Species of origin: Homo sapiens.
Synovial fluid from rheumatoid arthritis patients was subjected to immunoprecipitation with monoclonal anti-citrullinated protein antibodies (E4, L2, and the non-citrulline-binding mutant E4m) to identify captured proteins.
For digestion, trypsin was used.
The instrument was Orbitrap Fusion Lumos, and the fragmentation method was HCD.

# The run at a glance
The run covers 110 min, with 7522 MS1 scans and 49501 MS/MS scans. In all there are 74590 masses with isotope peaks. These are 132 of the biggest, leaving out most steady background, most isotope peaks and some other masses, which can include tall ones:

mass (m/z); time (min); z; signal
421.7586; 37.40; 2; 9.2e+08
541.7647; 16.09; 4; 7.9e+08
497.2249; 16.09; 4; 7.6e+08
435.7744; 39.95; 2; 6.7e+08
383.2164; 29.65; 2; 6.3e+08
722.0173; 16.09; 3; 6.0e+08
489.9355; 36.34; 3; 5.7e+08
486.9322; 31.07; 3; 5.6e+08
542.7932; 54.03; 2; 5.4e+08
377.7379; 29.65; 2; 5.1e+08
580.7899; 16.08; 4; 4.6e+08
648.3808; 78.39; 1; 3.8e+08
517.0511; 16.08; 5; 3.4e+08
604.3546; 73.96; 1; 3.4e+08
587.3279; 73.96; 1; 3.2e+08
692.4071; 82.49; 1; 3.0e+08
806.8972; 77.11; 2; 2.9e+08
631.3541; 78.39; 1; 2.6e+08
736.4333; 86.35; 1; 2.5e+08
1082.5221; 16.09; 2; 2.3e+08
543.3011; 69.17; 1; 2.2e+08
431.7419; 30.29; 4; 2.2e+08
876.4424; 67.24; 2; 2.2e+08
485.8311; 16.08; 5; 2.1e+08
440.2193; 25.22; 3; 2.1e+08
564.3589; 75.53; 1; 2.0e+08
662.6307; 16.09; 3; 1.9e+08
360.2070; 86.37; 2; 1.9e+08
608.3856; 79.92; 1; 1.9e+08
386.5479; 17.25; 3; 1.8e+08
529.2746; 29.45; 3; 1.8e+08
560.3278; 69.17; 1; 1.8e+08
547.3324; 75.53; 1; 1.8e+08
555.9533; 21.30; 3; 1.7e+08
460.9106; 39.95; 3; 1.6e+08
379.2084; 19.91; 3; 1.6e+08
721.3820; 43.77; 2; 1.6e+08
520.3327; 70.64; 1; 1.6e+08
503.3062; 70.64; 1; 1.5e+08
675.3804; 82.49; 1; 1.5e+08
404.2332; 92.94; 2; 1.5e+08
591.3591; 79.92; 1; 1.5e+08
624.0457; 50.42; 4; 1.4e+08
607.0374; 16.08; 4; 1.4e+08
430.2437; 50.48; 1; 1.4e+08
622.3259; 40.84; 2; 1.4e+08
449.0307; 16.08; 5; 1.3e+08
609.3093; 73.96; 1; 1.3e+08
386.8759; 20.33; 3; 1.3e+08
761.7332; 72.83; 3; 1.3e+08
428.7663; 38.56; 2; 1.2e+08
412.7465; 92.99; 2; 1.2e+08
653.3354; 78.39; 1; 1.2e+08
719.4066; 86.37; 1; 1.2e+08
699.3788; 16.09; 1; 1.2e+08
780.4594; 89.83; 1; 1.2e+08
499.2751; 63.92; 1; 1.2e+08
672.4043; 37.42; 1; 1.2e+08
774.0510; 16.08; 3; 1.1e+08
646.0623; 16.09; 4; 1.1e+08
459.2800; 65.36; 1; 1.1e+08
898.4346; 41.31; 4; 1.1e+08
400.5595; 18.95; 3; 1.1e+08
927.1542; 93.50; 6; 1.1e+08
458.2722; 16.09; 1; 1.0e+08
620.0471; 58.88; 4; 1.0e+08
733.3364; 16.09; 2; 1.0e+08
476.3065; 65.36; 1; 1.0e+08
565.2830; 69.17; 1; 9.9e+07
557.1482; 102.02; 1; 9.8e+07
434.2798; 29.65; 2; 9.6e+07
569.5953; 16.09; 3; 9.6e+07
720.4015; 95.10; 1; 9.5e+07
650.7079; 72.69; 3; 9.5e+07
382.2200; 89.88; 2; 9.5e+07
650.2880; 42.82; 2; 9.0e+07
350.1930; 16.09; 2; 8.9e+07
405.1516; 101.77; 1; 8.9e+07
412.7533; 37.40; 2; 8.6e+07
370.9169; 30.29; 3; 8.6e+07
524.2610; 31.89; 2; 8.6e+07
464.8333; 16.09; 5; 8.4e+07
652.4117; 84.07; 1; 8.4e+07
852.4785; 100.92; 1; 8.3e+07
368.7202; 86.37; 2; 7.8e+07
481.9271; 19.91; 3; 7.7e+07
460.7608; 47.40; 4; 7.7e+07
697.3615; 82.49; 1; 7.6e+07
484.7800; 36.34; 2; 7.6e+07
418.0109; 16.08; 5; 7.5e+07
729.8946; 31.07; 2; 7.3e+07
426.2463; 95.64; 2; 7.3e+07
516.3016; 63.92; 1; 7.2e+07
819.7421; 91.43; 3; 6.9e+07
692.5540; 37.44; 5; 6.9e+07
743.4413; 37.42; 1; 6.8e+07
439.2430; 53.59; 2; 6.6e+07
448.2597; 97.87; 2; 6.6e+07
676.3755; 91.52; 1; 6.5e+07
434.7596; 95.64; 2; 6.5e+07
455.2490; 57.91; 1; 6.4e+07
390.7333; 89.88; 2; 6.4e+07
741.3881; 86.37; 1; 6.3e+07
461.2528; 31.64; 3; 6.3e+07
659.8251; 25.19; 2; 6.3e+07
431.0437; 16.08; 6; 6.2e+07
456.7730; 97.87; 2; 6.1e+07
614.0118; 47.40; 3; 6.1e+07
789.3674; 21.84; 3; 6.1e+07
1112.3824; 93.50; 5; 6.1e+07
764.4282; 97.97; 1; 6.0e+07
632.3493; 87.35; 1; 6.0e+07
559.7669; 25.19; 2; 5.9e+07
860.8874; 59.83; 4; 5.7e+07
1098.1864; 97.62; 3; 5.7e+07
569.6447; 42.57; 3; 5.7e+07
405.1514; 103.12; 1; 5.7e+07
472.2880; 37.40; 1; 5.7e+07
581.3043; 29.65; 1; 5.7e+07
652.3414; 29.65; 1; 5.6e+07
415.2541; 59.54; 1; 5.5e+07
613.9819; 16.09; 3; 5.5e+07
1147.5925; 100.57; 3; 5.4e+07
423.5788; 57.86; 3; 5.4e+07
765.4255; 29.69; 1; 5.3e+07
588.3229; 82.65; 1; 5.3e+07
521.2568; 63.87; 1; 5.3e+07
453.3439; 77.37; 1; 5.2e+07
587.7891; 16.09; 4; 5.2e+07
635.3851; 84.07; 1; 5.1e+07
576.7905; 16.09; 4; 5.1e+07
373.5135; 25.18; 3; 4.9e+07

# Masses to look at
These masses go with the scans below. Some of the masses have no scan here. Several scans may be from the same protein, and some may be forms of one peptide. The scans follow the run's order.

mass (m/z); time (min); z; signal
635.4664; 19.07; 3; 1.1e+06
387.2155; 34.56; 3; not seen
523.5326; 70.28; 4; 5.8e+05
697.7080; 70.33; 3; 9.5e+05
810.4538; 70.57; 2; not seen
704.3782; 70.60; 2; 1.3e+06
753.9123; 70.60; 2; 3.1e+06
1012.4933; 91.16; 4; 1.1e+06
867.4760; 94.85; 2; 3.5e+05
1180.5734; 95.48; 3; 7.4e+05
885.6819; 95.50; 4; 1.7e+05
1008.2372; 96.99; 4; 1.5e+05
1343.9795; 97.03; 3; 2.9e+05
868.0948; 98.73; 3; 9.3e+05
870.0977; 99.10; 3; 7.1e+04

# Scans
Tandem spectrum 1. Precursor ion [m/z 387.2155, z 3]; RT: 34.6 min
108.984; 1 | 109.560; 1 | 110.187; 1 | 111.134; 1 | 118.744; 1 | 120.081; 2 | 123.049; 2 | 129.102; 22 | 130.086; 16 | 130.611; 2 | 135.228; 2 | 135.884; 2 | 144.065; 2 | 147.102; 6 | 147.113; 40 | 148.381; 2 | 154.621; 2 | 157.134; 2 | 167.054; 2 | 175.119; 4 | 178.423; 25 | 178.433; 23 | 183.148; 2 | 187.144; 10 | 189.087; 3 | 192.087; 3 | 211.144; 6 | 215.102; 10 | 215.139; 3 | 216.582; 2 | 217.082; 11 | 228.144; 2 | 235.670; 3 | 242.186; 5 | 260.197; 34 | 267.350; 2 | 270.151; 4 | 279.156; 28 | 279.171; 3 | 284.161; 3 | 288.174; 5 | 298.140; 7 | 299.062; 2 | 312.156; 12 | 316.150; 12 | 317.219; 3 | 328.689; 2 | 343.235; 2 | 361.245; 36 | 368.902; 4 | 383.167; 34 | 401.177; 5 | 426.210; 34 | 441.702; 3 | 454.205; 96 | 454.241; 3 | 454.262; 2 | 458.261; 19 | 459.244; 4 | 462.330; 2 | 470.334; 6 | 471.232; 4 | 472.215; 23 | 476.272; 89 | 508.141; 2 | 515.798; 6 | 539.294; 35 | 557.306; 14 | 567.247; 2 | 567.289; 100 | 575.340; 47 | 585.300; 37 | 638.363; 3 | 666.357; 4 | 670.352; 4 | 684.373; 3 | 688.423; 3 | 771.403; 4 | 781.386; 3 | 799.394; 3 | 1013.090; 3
Explained peaks: 147.113 y1 | 260.197 y2 | 361.245 y3 | 476.272 y4 | 575.340 y5 | 288.174 y5 2+ | 688.423 y6 | 515.798 y9 2+ | 401.177 b3 | 472.215 b4 | 585.300 b5 | 684.373 b6 | 799.394 b7 | 129.102 y1-H2O | 130.086 y1-NH3 | 242.186 y2-H2O | 343.235 y3-H2O | 458.261 y4-H2O | 459.244 y4-NH3 | 279.171 y5-H2O 2+ | 383.167 b3-H2O | 192.087 b3-H2O 2+ | 454.205 b4-H2O | 567.289 b5-H2O | 666.357 b6-H2O | 781.386 b7-H2O | 217.082 a2 | 557.306 a5 | 771.403 a7 | 187.144 internal TL-CO | 215.102 internal VD | 215.139 internal TL | 228.144 internal RA | 298.140 internal VDT-H2O | 316.150 internal VDT
Rank 1: EDRALVDTLK
Estimated confidence: 99%
Source protein: Apolipoprotein B-100 (APOB, P04114)

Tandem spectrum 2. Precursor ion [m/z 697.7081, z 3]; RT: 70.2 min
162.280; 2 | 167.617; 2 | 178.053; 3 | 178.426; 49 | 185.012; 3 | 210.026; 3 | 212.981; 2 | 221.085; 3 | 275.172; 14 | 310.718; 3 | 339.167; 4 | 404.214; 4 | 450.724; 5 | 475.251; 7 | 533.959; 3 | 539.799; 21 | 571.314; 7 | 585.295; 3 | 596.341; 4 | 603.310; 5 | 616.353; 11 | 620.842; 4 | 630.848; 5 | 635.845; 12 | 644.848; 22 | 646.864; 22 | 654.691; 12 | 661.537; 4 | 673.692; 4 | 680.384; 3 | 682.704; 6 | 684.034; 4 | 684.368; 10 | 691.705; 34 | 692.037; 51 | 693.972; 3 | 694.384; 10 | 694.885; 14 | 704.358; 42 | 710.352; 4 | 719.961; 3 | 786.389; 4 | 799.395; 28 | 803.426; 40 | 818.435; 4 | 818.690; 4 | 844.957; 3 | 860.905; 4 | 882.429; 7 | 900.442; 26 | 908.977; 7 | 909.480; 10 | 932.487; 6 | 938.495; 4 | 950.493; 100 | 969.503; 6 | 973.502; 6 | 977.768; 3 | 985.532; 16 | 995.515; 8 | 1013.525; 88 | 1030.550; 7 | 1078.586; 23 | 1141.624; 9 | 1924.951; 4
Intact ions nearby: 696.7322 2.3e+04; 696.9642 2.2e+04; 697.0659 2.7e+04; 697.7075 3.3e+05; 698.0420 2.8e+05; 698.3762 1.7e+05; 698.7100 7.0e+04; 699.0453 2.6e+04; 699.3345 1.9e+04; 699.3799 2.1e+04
Relative to scan 1, this peptide measures about 931.48 Da heavier. The peaks in common include that scan's b5, b6 and b7. Moved by the same mass: that scan's y1 to 1078.586 (y10 here).
Explained peaks: 275.172 y3 | 404.214 y4 | 475.251 y5 | 603.310 y6 | 704.358 y7 | 803.426 y8 | 950.493 y9 | 1078.586 y10 | 539.799 y10 2+ | 596.341 y11 2+ | 646.864 y12 2+ | 616.353 y17 3+ | 654.691 y18 3+ | 585.295 b5 | 684.368 b6 | 799.395 b7 | 900.442 b8 | 450.724 b8 2+ | 1013.525 b9 | 1141.624 b10 | 571.314 b10 2+ | 644.848 b11 2+ | 694.384 b12 2+ | 908.977 b16 2+ | 932.487 y9-H2O | 882.429 b8-H2O | 995.515 b9-H2O | 635.845 b11-H2O 2+ | 985.532 a9 | 691.705 p-H2O 3+ | 692.037 p-NH3 3+ | 694.885 b12 2+ isotope | 909.480 b16 2+ isotope
Rank 1: EDRALVDTLKFVTQAEGAK
Estimated confidence: 99%
Source protein: Apolipoprotein B-100 (APOB, P04114)

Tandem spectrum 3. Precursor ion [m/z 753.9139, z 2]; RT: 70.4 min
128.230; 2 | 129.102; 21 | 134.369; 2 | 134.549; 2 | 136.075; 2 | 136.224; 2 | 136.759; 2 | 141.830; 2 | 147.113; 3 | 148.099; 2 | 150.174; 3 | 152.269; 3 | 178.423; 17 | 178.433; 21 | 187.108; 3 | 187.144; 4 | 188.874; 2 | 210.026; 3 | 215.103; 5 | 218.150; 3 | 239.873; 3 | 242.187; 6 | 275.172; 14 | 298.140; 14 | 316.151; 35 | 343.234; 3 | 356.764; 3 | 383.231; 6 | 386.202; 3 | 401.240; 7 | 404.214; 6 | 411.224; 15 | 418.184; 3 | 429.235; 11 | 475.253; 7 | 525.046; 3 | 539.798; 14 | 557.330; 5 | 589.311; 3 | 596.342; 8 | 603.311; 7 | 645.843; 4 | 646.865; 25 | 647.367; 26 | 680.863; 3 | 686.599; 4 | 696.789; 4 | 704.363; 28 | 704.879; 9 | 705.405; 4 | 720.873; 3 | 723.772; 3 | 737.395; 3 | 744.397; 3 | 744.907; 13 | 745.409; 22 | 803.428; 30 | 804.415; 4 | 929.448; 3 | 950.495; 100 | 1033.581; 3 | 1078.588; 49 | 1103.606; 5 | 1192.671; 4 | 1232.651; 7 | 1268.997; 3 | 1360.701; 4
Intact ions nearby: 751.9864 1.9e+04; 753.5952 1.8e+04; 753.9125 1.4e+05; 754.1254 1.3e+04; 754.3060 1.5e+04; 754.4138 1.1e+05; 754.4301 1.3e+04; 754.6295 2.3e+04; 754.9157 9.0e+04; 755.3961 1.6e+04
Relative to scan 2, the neutral mass is about 584.29 Da lighter. Recurring here: that scan's y6, y7, y8, y9, y10, y10 2+, y11 2+ and y12 2+. Moved by the same mass: scan 2's b7 to 215.103 (b2 here), b8 to 316.151 (b3 here), b9 to 429.235 (b4 here), b10 to 557.330 (b5 here).
Explained peaks: 147.113 y1 | 218.150 y2 | 275.172 y3 | 404.214 y4 | 475.253 y5 | 603.311 y6 | 704.363 y7 | 803.428 y8 | 950.495 y9 | 1078.588 y10 | 539.798 y10 2+ | 596.342 y11 2+ | 646.865 y12 2+ | 215.103 b2 | 316.151 b3 | 429.235 b4 | 557.330 b5 | 1103.606 b10 | 1232.651 b11 | 1360.701 b13 | 680.863 b13 2+ | 129.102 y1-H2O | 386.202 y4-H2O | 298.140 b3-H2O | 411.224 b4-H2O | 187.108 a2 | 401.240 a4 | 744.907 p-H2O 2+ | 242.187 internal LK | 343.234 internal TLK | 647.367 y12 2+ isotope | 745.409 p-H2O 2+ isotope
Rank 1: VDTLKFVTQAEGAK
Estimated confidence: 99%
Source protein: Apolipoprotein B-100 (APOB, P04114)

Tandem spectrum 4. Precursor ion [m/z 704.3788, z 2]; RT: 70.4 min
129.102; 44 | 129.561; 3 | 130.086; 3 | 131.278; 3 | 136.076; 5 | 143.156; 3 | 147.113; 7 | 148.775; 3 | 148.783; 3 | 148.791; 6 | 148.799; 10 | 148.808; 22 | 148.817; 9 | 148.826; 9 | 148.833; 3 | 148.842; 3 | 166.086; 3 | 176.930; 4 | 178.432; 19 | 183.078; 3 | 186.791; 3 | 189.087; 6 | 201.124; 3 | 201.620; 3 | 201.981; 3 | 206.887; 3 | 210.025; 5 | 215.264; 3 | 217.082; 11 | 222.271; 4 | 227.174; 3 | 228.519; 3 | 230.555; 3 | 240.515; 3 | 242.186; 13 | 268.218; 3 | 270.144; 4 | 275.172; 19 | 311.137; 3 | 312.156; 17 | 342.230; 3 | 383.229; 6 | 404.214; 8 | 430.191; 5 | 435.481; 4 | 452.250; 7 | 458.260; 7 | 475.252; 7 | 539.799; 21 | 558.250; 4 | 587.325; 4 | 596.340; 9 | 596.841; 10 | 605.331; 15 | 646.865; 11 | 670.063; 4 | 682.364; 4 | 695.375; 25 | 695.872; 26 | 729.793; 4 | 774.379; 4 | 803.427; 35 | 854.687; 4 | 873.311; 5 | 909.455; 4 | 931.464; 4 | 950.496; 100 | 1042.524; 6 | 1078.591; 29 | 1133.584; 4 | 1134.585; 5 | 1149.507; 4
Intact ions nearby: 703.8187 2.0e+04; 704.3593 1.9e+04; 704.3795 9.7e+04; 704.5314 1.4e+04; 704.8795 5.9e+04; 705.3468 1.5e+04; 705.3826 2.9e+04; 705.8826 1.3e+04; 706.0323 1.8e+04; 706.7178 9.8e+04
Against scan 3, this peptide measures about 99.07 Da lighter. The two peak together, so the shorter may have broken off the longer in the ion source. Shared peaks include that scan's y4, y5, y8, y9, y10, y10 2+, y11 2+ and y12 2+. Moved by the same mass: scan 3's b3 to 217.082 (b2 here), b5 to 458.260 (b4 here), b11 to 1133.584 (b10 here).
Explained peaks: 147.113 y1 | 275.172 y3 | 404.214 y4 | 475.252 y5 | 803.427 y8 | 950.496 y9 | 1078.591 y10 | 539.799 y10 2+ | 596.340 y11 2+ | 646.865 y12 2+ | 217.082 b2 | 458.260 b4 | 605.331 b5 | 1133.584 b10 | 129.102 y1-H2O | 130.086 y1-NH3 | 201.124 y2-NH3 | 312.156 b3-H2O | 587.325 b5-H2O | 189.087 a2 | 695.375 p-H2O 2+ | 695.872 p-NH3 2+ | 242.186 internal LK | 430.191 internal TQAE | 596.841 y11 2+ isotope | 1134.585 b10 isotope
Rank 1: DTLKFVTQAEGAK
Estimated confidence: 99%
Source protein: Apolipoprotein B-100 (APOB, P04114)

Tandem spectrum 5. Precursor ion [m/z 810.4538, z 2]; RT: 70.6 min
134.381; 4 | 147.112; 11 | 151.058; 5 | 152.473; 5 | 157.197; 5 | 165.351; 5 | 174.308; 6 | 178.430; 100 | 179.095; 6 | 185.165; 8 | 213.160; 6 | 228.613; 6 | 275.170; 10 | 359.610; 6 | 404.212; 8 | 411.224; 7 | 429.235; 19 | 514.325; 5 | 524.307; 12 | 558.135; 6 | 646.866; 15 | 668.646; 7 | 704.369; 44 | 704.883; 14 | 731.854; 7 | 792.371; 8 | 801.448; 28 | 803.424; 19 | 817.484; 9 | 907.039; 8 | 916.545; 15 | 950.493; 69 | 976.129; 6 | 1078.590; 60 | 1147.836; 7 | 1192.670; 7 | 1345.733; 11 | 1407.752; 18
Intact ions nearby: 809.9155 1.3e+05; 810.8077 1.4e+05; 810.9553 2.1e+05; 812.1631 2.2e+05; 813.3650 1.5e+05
Against scan 3, the neutral mass is about 113.08 Da heavier. Shared peaks include scan 3's y1, y3, y4, y7, y8, y9, y10 and y12 2+. Moved by the same mass: that scan's b3 to 429.235 (b4 here), b11 to 1345.733 (b12 here).
Explained peaks: 147.112 y1 | 275.170 y3 | 404.212 y4 | 704.369 y7 | 803.424 y8 | 950.493 y9 | 1078.590 y10 | 646.866 y12 2+ | 1407.752 y13 | 213.160 b2 | 429.235 b4 | 817.484 b7 | 916.545 b8 | 1345.733 b12 | 411.224 b4-H2O | 524.307 b5-H2O | 185.165 a2 | 801.448 p-H2O 2+
Rank 1: LVDTLKFVTQAEGAK
Estimated confidence: 99%
Source protein: Apolipoprotein B-100 (APOB, P04114)

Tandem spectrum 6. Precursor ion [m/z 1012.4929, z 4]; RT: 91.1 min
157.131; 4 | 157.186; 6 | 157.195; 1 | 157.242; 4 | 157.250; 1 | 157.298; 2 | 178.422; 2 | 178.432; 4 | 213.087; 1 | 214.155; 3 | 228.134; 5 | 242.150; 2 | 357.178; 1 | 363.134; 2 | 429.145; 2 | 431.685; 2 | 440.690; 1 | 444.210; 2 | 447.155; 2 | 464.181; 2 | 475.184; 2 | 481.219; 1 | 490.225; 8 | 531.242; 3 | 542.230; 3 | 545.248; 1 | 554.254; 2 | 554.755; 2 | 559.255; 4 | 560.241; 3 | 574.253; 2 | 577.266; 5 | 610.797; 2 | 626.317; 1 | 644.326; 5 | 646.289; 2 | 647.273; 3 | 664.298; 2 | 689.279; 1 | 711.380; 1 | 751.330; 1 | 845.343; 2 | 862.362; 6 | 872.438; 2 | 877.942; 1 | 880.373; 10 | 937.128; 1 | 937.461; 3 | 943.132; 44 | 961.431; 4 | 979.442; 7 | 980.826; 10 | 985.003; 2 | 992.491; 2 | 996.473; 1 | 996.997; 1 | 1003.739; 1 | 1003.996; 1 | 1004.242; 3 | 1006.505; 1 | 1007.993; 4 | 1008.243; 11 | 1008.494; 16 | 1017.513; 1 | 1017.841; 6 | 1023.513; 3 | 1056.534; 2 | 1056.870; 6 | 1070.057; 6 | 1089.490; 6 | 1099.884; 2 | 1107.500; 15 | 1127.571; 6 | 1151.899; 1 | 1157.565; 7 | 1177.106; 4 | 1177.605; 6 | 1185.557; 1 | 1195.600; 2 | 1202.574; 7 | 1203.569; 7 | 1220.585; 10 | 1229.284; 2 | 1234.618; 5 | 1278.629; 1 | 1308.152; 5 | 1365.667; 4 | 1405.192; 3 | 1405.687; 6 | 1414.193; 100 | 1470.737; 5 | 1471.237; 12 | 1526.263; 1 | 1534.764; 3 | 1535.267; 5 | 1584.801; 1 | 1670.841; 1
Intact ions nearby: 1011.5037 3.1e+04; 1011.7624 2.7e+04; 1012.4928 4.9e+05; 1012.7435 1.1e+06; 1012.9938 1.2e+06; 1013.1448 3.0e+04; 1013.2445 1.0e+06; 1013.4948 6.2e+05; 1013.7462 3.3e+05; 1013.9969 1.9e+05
Explained peaks: 711.380 y6 | 877.942 y15 2+ | 985.003 y17 2+ | 1070.057 y19 2+ | 1127.571 y20 2+ | 1177.106 y21 2+ | 1234.618 y22 2+ | 1308.152 y23 2+ | 872.438 y23 3+ | 1365.667 y24 2+ | 1414.193 y25 2+ | 943.132 y25 3+ | 1470.737 y26 2+ | 980.826 y26 3+ | 1534.764 y27 2+ | 1023.513 y27 3+ | 1056.534 y28 3+ | 363.134 b3 | 464.181 b4 | 577.266 b5 | 664.298 b6 | 751.330 b7 | 880.373 b8 | 979.442 b9 | 1107.500 b10 | 1220.585 b11 | 1405.192 y25-H2O 2+ | 1405.687 y25-NH3 2+ | 1526.263 y27-NH3 2+ | 447.155 b4-NH3 | 559.255 b5-H2O | 560.241 b5-NH3 | 646.289 b6-H2O | 647.273 b6-NH3 | 862.362 b8-H2O | 961.431 b9-H2O | 1089.490 b10-H2O | 1202.574 b11-H2O | 1203.569 b11-NH3 | 1007.993 p-H2O 4+ | 1008.243 p-NH3 4+ | 213.087 internal PD | 214.155 internal QI-CO | 228.134 internal VQ | 242.150 internal QI | 357.178 internal EVQ | 444.210 internal SEVQ | 475.184 internal PDFD | 574.253 internal PDFDV | 689.279 internal PDFDVD | 1008.494 p-NH3 4+ isotope | 1056.870 y28 3+ isotope | 1177.605 y21 2+ isotope | 1471.237 y26 2+ isotope | 1535.267 y27 2+ isotope
Rank 1: QSM[+15.9949]TLSSEVQIPDFDVDLGTILRVNDESTEGKTSYR
Estimated confidence: 99%
Source protein: Apolipoprotein B-100 (APOB, P04114)

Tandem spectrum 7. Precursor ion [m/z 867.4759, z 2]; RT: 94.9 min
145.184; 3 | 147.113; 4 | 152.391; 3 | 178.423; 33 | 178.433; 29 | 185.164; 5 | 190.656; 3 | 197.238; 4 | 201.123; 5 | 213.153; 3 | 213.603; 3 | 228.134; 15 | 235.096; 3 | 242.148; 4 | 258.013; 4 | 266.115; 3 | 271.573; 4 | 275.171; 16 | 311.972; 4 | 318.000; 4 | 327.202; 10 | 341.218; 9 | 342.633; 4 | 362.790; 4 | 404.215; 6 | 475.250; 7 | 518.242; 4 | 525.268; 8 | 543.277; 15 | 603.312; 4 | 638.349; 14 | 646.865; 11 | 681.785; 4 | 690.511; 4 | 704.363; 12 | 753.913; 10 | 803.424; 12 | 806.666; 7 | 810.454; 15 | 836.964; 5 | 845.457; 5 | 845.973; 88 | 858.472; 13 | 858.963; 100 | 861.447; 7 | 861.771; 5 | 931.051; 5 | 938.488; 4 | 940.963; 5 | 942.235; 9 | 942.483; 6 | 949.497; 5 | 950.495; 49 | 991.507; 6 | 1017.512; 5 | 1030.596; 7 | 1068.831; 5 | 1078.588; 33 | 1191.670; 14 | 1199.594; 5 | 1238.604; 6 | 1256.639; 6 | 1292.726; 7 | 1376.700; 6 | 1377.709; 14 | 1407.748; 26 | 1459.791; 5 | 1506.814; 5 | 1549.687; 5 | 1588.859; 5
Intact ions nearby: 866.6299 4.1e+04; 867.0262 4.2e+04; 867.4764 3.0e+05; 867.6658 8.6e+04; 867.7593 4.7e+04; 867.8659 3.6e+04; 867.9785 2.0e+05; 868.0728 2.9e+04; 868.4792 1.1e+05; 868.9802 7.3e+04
Against scan 5, the neutral mass is about 114.04 Da heavier. The peaks in common include scan 5's y3, y4, y7, y8, y9, y10, y12 2+ and y13. Shifted by that mass: that scan's b2 to 327.202 (b3 here), b4 to 543.277 (b5 here), b8 to 1030.596 (b9 here), b12 to 1459.791 (b13 here).
Explained peaks: 147.113 y1 | 275.171 y3 | 404.215 y4 | 475.250 y5 | 603.312 y6 | 704.363 y7 | 803.424 y8 | 950.495 y9 | 1078.588 y10 | 1191.670 y11 | 1292.726 y12 | 646.865 y12 2+ | 1407.748 y13 | 1506.814 y14 | 753.913 y14 2+ | 810.454 y15 2+ | 228.134 b2 | 327.202 b3 | 543.277 b5 | 1030.596 b9 | 1459.791 b13 | 201.123 y2-NH3 | 525.268 b5-H2O | 638.349 b6-H2O | 858.472 p-H2O 2+ | 858.963 p-NH3 2+
Rank 1: [+43.0058]-ALVDTLKFVTQAEGAK
Estimated confidence: 85%
Lower-ranked matches: other, 15%
Source protein: Apolipoprotein B-100 (APOB, P04114)

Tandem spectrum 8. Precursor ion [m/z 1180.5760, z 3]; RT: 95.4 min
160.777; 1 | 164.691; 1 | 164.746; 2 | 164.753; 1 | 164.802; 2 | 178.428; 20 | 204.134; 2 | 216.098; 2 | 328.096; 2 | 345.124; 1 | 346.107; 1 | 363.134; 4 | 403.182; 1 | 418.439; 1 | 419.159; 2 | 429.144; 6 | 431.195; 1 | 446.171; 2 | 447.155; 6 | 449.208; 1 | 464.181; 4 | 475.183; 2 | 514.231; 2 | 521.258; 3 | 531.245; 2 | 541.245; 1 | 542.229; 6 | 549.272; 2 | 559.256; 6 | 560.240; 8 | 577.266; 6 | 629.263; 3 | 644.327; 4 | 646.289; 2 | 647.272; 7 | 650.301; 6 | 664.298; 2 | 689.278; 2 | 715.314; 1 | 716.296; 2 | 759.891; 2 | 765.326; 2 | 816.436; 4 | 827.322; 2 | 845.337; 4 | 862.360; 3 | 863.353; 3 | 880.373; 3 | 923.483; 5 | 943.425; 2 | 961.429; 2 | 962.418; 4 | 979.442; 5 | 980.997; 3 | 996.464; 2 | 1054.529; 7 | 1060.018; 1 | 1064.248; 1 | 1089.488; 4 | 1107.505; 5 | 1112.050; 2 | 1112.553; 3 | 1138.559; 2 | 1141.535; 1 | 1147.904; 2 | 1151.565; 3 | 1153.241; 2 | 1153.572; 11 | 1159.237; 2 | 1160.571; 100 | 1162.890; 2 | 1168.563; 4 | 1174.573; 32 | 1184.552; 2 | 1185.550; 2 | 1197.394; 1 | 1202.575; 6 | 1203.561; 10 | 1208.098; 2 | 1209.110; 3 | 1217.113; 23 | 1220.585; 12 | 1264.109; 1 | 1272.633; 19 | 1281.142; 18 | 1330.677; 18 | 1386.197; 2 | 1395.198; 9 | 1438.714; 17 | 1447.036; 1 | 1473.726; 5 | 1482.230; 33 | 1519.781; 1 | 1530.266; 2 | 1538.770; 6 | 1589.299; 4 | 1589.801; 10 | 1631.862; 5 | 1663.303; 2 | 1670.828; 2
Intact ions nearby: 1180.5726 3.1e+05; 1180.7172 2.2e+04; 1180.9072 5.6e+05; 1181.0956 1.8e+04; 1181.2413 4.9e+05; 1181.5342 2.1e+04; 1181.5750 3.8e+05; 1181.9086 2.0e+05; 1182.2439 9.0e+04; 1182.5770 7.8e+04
Compared with scan 6, the neutral mass is about 507.24 Da lighter. Recurring here: that scan's b3, b4, b5, b6, b8, b9, b10 and b11. Shifted by that mass, divided by the ion's charge: that scan's y19 2+ to 816.436 (y15 2+ here), y21 2+ to 923.483 (y17 2+ here), y22 2+ to 980.997 (y18 2+ here), y23 2+ to 1054.529 (y19 2+ here), y24 2+ to 1112.050 (y20 2+ here).
Explained peaks: 204.134 y2 | 521.258 y5 | 650.301 y6 | 765.326 y7 | 759.891 y14 2+ | 1631.862 y15 | 816.436 y15 2+ | 923.483 y17 2+ | 980.997 y18 2+ | 1054.529 y19 2+ | 1112.050 y20 2+ | 1160.571 y21 2+ | 1217.113 y22 2+ | 1281.142 y23 2+ | 1330.677 y24 2+ | 1395.198 y25 2+ | 1438.714 y26 2+ | 1482.230 y27 2+ | 1538.770 y28 2+ | 1589.299 y29 2+ | 216.098 b2 | 363.134 b3 | 464.181 b4 | 577.266 b5 | 664.298 b6 | 880.373 b8 | 979.442 b9 | 1107.505 b10 | 1220.585 b11 | 1151.565 y21-H2O 2+ | 1208.098 y22-H2O 2+ | 1386.197 y25-H2O 2+ | 1473.726 y27-NH3 2+ | 1530.266 y28-NH3 2+ | 345.124 b3-H2O | 346.107 b3-NH3 | 446.171 b4-H2O | 447.155 b4-NH3 | 559.256 b5-H2O | 560.240 b5-NH3 | 646.289 b6-H2O | 647.272 b6-NH3 | 862.360 b8-H2O | 863.353 b8-NH3 | 961.429 b9-H2O | 962.418 b9-NH3 | 1089.488 b10-H2O | 1202.575 b11-H2O | 1203.561 b11-NH3 | 1272.633 b23-H2O 2+ | 549.272 a5 | 1159.237 p-CH4SO 3+ | 1174.573 p-H2O 3+ | 403.182 internal SSEV | 449.208 internal SM[+15.9949]TL | 475.183 internal PDFD | 689.278 internal PDFDVD | 1112.553 y20 2+ isotope | 1589.801 y29 2+ isotope
Rank 1: QSM[+15.9949]TLSSEVQIPDFDVDLGTILRVNDESTEGK
Estimated confidence: 99%
Source protein: Apolipoprotein B-100 (APOB, P04114)

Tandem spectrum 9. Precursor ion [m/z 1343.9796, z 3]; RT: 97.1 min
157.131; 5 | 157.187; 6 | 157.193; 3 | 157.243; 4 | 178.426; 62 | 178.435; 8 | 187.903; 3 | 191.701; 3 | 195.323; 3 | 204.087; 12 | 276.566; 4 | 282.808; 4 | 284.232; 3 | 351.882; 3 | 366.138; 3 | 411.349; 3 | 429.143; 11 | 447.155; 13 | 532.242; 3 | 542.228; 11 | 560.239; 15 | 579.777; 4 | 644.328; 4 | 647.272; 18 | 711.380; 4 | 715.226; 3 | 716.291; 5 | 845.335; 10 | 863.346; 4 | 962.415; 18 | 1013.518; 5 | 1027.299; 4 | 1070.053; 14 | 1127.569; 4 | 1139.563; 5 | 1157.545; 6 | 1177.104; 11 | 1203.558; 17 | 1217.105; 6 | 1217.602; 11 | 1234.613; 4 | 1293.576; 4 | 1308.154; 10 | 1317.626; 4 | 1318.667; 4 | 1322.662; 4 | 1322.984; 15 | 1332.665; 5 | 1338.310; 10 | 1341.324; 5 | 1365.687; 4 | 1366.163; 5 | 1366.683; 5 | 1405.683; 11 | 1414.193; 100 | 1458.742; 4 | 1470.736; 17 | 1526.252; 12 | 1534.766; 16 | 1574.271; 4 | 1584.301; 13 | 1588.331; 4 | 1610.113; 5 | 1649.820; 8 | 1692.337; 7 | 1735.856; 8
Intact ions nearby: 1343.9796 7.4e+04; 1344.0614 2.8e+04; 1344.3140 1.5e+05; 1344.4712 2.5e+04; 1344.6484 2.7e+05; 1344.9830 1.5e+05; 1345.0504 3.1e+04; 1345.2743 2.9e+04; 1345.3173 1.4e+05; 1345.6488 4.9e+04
Relative to scan 6, this peptide measures about 17.03 Da lighter. The peaks in common include scan 6's y19 2+, y20 2+, y21 2+, y22 2+, y23 2+, y25 2+, y26 2+ and y27 2+. Shifted by that mass: scan 6's b4 to 447.155, b5 to 560.239, b6 to 647.272, b8 to 863.346, b9 to 962.415.
Explained peaks: 711.380 y6 | 1157.545 y10 | 1013.518 y18 2+ | 1070.053 y19 2+ | 1127.569 y20 2+ | 1177.104 y21 2+ | 1234.613 y22 2+ | 1308.154 y23 2+ | 1414.193 y25 2+ | 1470.736 y26 2+ | 1534.766 y27 2+ | 1584.301 y28 2+ | 1692.337 y30 2+ | 1735.856 y31 2+ | 447.155 b4 | 560.239 b5 | 647.272 b6 | 863.346 b8 | 962.415 b9 | 1203.558 b11 | 1322.662 b24 2+ | 1405.683 y25-NH3 2+ | 1526.252 y27-NH3 2+ | 429.143 b4-H2O | 542.228 b5-H2O | 716.291 b7-H2O | 845.335 b8-H2O | 1139.563 b11-CH4SO | 532.242 a5 | 1338.310 p-NH3 3+
Rank 1: [-17.0265]-QSM[+15.9949]TLSSEVQIPDFDVDLGTILRVNDESTEGKTSYR
Estimated confidence: 90%
Source protein: Apolipoprotein B-100 (APOB, P04114)

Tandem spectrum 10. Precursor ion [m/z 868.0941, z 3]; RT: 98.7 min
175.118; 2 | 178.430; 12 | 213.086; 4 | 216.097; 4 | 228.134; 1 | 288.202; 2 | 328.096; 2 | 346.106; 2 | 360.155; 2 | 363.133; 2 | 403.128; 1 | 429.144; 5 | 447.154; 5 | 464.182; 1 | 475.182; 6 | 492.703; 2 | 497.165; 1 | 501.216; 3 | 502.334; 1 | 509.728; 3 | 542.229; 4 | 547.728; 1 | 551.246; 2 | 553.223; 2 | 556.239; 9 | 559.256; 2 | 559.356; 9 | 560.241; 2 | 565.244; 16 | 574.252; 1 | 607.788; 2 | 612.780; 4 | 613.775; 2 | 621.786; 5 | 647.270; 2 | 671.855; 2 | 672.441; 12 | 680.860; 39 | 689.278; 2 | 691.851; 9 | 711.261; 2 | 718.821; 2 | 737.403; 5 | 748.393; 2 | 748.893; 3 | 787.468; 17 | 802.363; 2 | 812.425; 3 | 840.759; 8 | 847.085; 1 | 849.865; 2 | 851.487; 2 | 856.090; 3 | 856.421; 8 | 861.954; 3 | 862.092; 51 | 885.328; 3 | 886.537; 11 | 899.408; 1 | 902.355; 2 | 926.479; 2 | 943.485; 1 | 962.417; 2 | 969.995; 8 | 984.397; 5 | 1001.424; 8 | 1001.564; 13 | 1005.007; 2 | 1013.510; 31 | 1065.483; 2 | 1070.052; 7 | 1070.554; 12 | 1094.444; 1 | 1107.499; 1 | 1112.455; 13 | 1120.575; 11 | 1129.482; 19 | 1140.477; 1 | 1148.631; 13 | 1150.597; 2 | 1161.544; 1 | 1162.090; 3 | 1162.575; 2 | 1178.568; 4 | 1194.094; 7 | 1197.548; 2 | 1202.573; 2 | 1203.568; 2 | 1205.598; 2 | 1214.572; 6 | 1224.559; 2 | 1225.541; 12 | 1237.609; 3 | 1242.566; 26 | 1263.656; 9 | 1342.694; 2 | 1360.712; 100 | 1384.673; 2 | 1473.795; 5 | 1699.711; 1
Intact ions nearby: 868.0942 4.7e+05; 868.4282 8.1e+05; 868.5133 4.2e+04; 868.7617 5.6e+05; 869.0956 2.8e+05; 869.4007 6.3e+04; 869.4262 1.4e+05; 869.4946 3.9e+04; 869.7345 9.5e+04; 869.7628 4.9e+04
Relative to scan 8, the neutral mass is about 937.45 Da lighter. Recurring here: that scan's b2, b3 and b4. Moved by the same mass, divided by the ion's charge: that scan's y25 2+ to 926.479 (y16 2+ here), y26 2+ to 969.995 (y17 2+ here), y27 2+ to 1013.510 (y18 2+ here), y28 2+ to 1070.052 (y19 2+ here), y29 2+ to 1120.575 (y20 2+ here).
Explained peaks: 175.118 y1 | 288.202 y2 | 502.334 y4 | 559.356 y5 | 672.441 y6 | 787.468 y7 | 886.537 y8 | 1001.564 y9 | 1148.631 y10 | 1263.656 y11 | 1360.712 y12 | 680.860 y12 2+ | 1473.795 y13 | 737.403 y13 2+ | 926.479 y16 2+ | 969.995 y17 2+ | 1013.510 y18 2+ | 1070.052 y19 2+ | 1120.575 y20 2+ | 1194.094 y21 2+ | 1237.609 y22 2+ | 216.097 b2 | 363.133 b3 | 464.182 b4 | 902.355 b8 | 1001.424 b9 | 1129.482 b10 | 1242.566 b11 | 1342.694 y12-H2O | 671.855 y12-H2O 2+ | 1162.090 y21-CH4SO 2+ | 346.106 b3-NH3 | 447.154 b4-NH3 | 559.256 b5-H2O | 560.241 b5-NH3 | 647.270 b6-NH3 | 885.328 b8-NH3 | 984.397 b9-NH3 | 1065.483 b10-CH4SO | 1112.455 b10-NH3 | 1178.568 b11-CH4SO | 1224.559 b11-H2O | 1225.541 b11-NH3 | 1699.711 b15-NH3 | 1214.572 a11 | 862.092 p-H2O 3+ | 213.086 internal PD | 228.134 internal VQ | 360.155 internal PDF | 475.182 internal PDFD | 574.252 internal PDFDV | 689.278 internal PDFDVD | 1070.554 y19 2+ isotope
Rank 1: QSM[+15.9949]TLSSEVQIPDFDVDLGTILR with a sodium ion in place of a proton (+21.982 Da); the site is not settled
Estimated confidence: 90%
Source protein: Apolipoprotein B-100 (APOB, P04114)

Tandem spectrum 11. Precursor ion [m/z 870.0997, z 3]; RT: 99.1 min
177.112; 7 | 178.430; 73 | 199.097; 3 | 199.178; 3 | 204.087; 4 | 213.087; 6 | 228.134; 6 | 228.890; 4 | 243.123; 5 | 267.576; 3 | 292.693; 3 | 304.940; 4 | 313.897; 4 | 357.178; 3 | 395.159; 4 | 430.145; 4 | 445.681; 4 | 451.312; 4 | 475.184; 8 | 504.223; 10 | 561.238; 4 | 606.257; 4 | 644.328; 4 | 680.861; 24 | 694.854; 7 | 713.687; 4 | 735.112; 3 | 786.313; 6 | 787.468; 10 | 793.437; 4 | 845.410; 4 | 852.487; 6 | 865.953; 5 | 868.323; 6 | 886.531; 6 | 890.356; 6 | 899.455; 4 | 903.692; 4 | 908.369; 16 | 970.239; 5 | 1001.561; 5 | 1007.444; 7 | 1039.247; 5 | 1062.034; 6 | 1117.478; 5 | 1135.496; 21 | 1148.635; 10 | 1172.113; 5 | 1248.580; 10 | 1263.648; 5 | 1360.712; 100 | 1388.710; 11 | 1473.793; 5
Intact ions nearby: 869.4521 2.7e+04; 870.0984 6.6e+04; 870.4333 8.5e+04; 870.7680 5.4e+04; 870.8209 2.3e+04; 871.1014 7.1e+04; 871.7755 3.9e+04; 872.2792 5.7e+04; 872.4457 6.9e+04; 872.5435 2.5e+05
Explained peaks: 787.468 y7 | 886.531 y8 | 1001.561 y9 | 1148.635 y10 | 1263.648 y11 | 1360.712 y12 | 680.861 y12 2+ | 1473.793 y13 | 908.369 b8 | 1007.444 b9 | 1135.496 b10 | 1248.580 b11 | 890.356 b8-H2O | 1117.478 b10-H2O | 213.087 internal PD | 228.134 internal VQ | 357.178 internal EVQ | 475.184 internal PDFD
Rank 1: QS[+27.9949]M[+15.9949]TLSSEVQIPDFDVDLGTILR
Estimated confidence: 10%
Lower-ranked matches: [+27.9949]-QSM[+15.9949]TLSSEVQIPDFDVDLGTILR, 10%; QSM[+15.9949]TLS[+27.9949]SEVQIPDFDVDLGTILR, 10%; QSM[+15.9949]TLSS[+27.9949]EVQIPDFDVDLGTILR, 10%; other, 60%
The peaks do not settle the modification site.
Source protein: Apolipoprotein B-100 (APOB, P04114), if the peptide is right

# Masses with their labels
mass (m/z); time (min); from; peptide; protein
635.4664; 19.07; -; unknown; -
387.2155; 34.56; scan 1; EDRALVDTLK; APOB
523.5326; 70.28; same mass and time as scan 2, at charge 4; EDRALVDTLKFVTQAEGAK; APOB
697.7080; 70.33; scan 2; EDRALVDTLKFVTQAEGAK; APOB
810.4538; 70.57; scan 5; LVDTLKFVTQAEGAK; APOB
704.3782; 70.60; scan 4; DTLKFVTQAEGAK; APOB
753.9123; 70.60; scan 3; VDTLKFVTQAEGAK; APOB
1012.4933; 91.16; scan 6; QSM[+15.9949]TLSSEVQIPDFDVDLGTILRVNDESTEGKTSYR; APOB
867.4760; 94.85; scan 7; [+43.0058]-ALVDTLKFVTQAEGAK; APOB
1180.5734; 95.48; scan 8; QSM[+15.9949]TLSSEVQIPDFDVDLGTILRVNDESTEGK; APOB
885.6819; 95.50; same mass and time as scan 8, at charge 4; QSM[+15.9949]TLSSEVQIPDFDVDLGTILRVNDESTEGK; APOB
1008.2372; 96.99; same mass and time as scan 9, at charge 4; [-17.0265]-QSM[+15.9949]TLSSEVQIPDFDVDLGTILRVNDESTEGKTSYR; APOB
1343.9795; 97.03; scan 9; [-17.0265]-QSM[+15.9949]TLSSEVQIPDFDVDLGTILRVNDESTEGKTSYR; APOB
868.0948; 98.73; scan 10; QSM[+15.9949]TLSSEVQIPDFDVDLGTILR plus a sodium ion in place of a proton (+21.982 Da), site not determined; APOB
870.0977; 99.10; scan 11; QS[+27.9949]M[+15.9949]TLSSEVQIPDFDVDLGTILR (only a guess); APOB, if the peptide is right

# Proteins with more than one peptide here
- Scans 1, 2, 3, 4, 5, 6, 7, 8, 9 and 10: 9 peptides of Apolipoprotein B-100 (APOB, P04114). These scans cover residues 1025-1043 and 1056-1091 of its 4563 residues. Scan 11 may belong here too.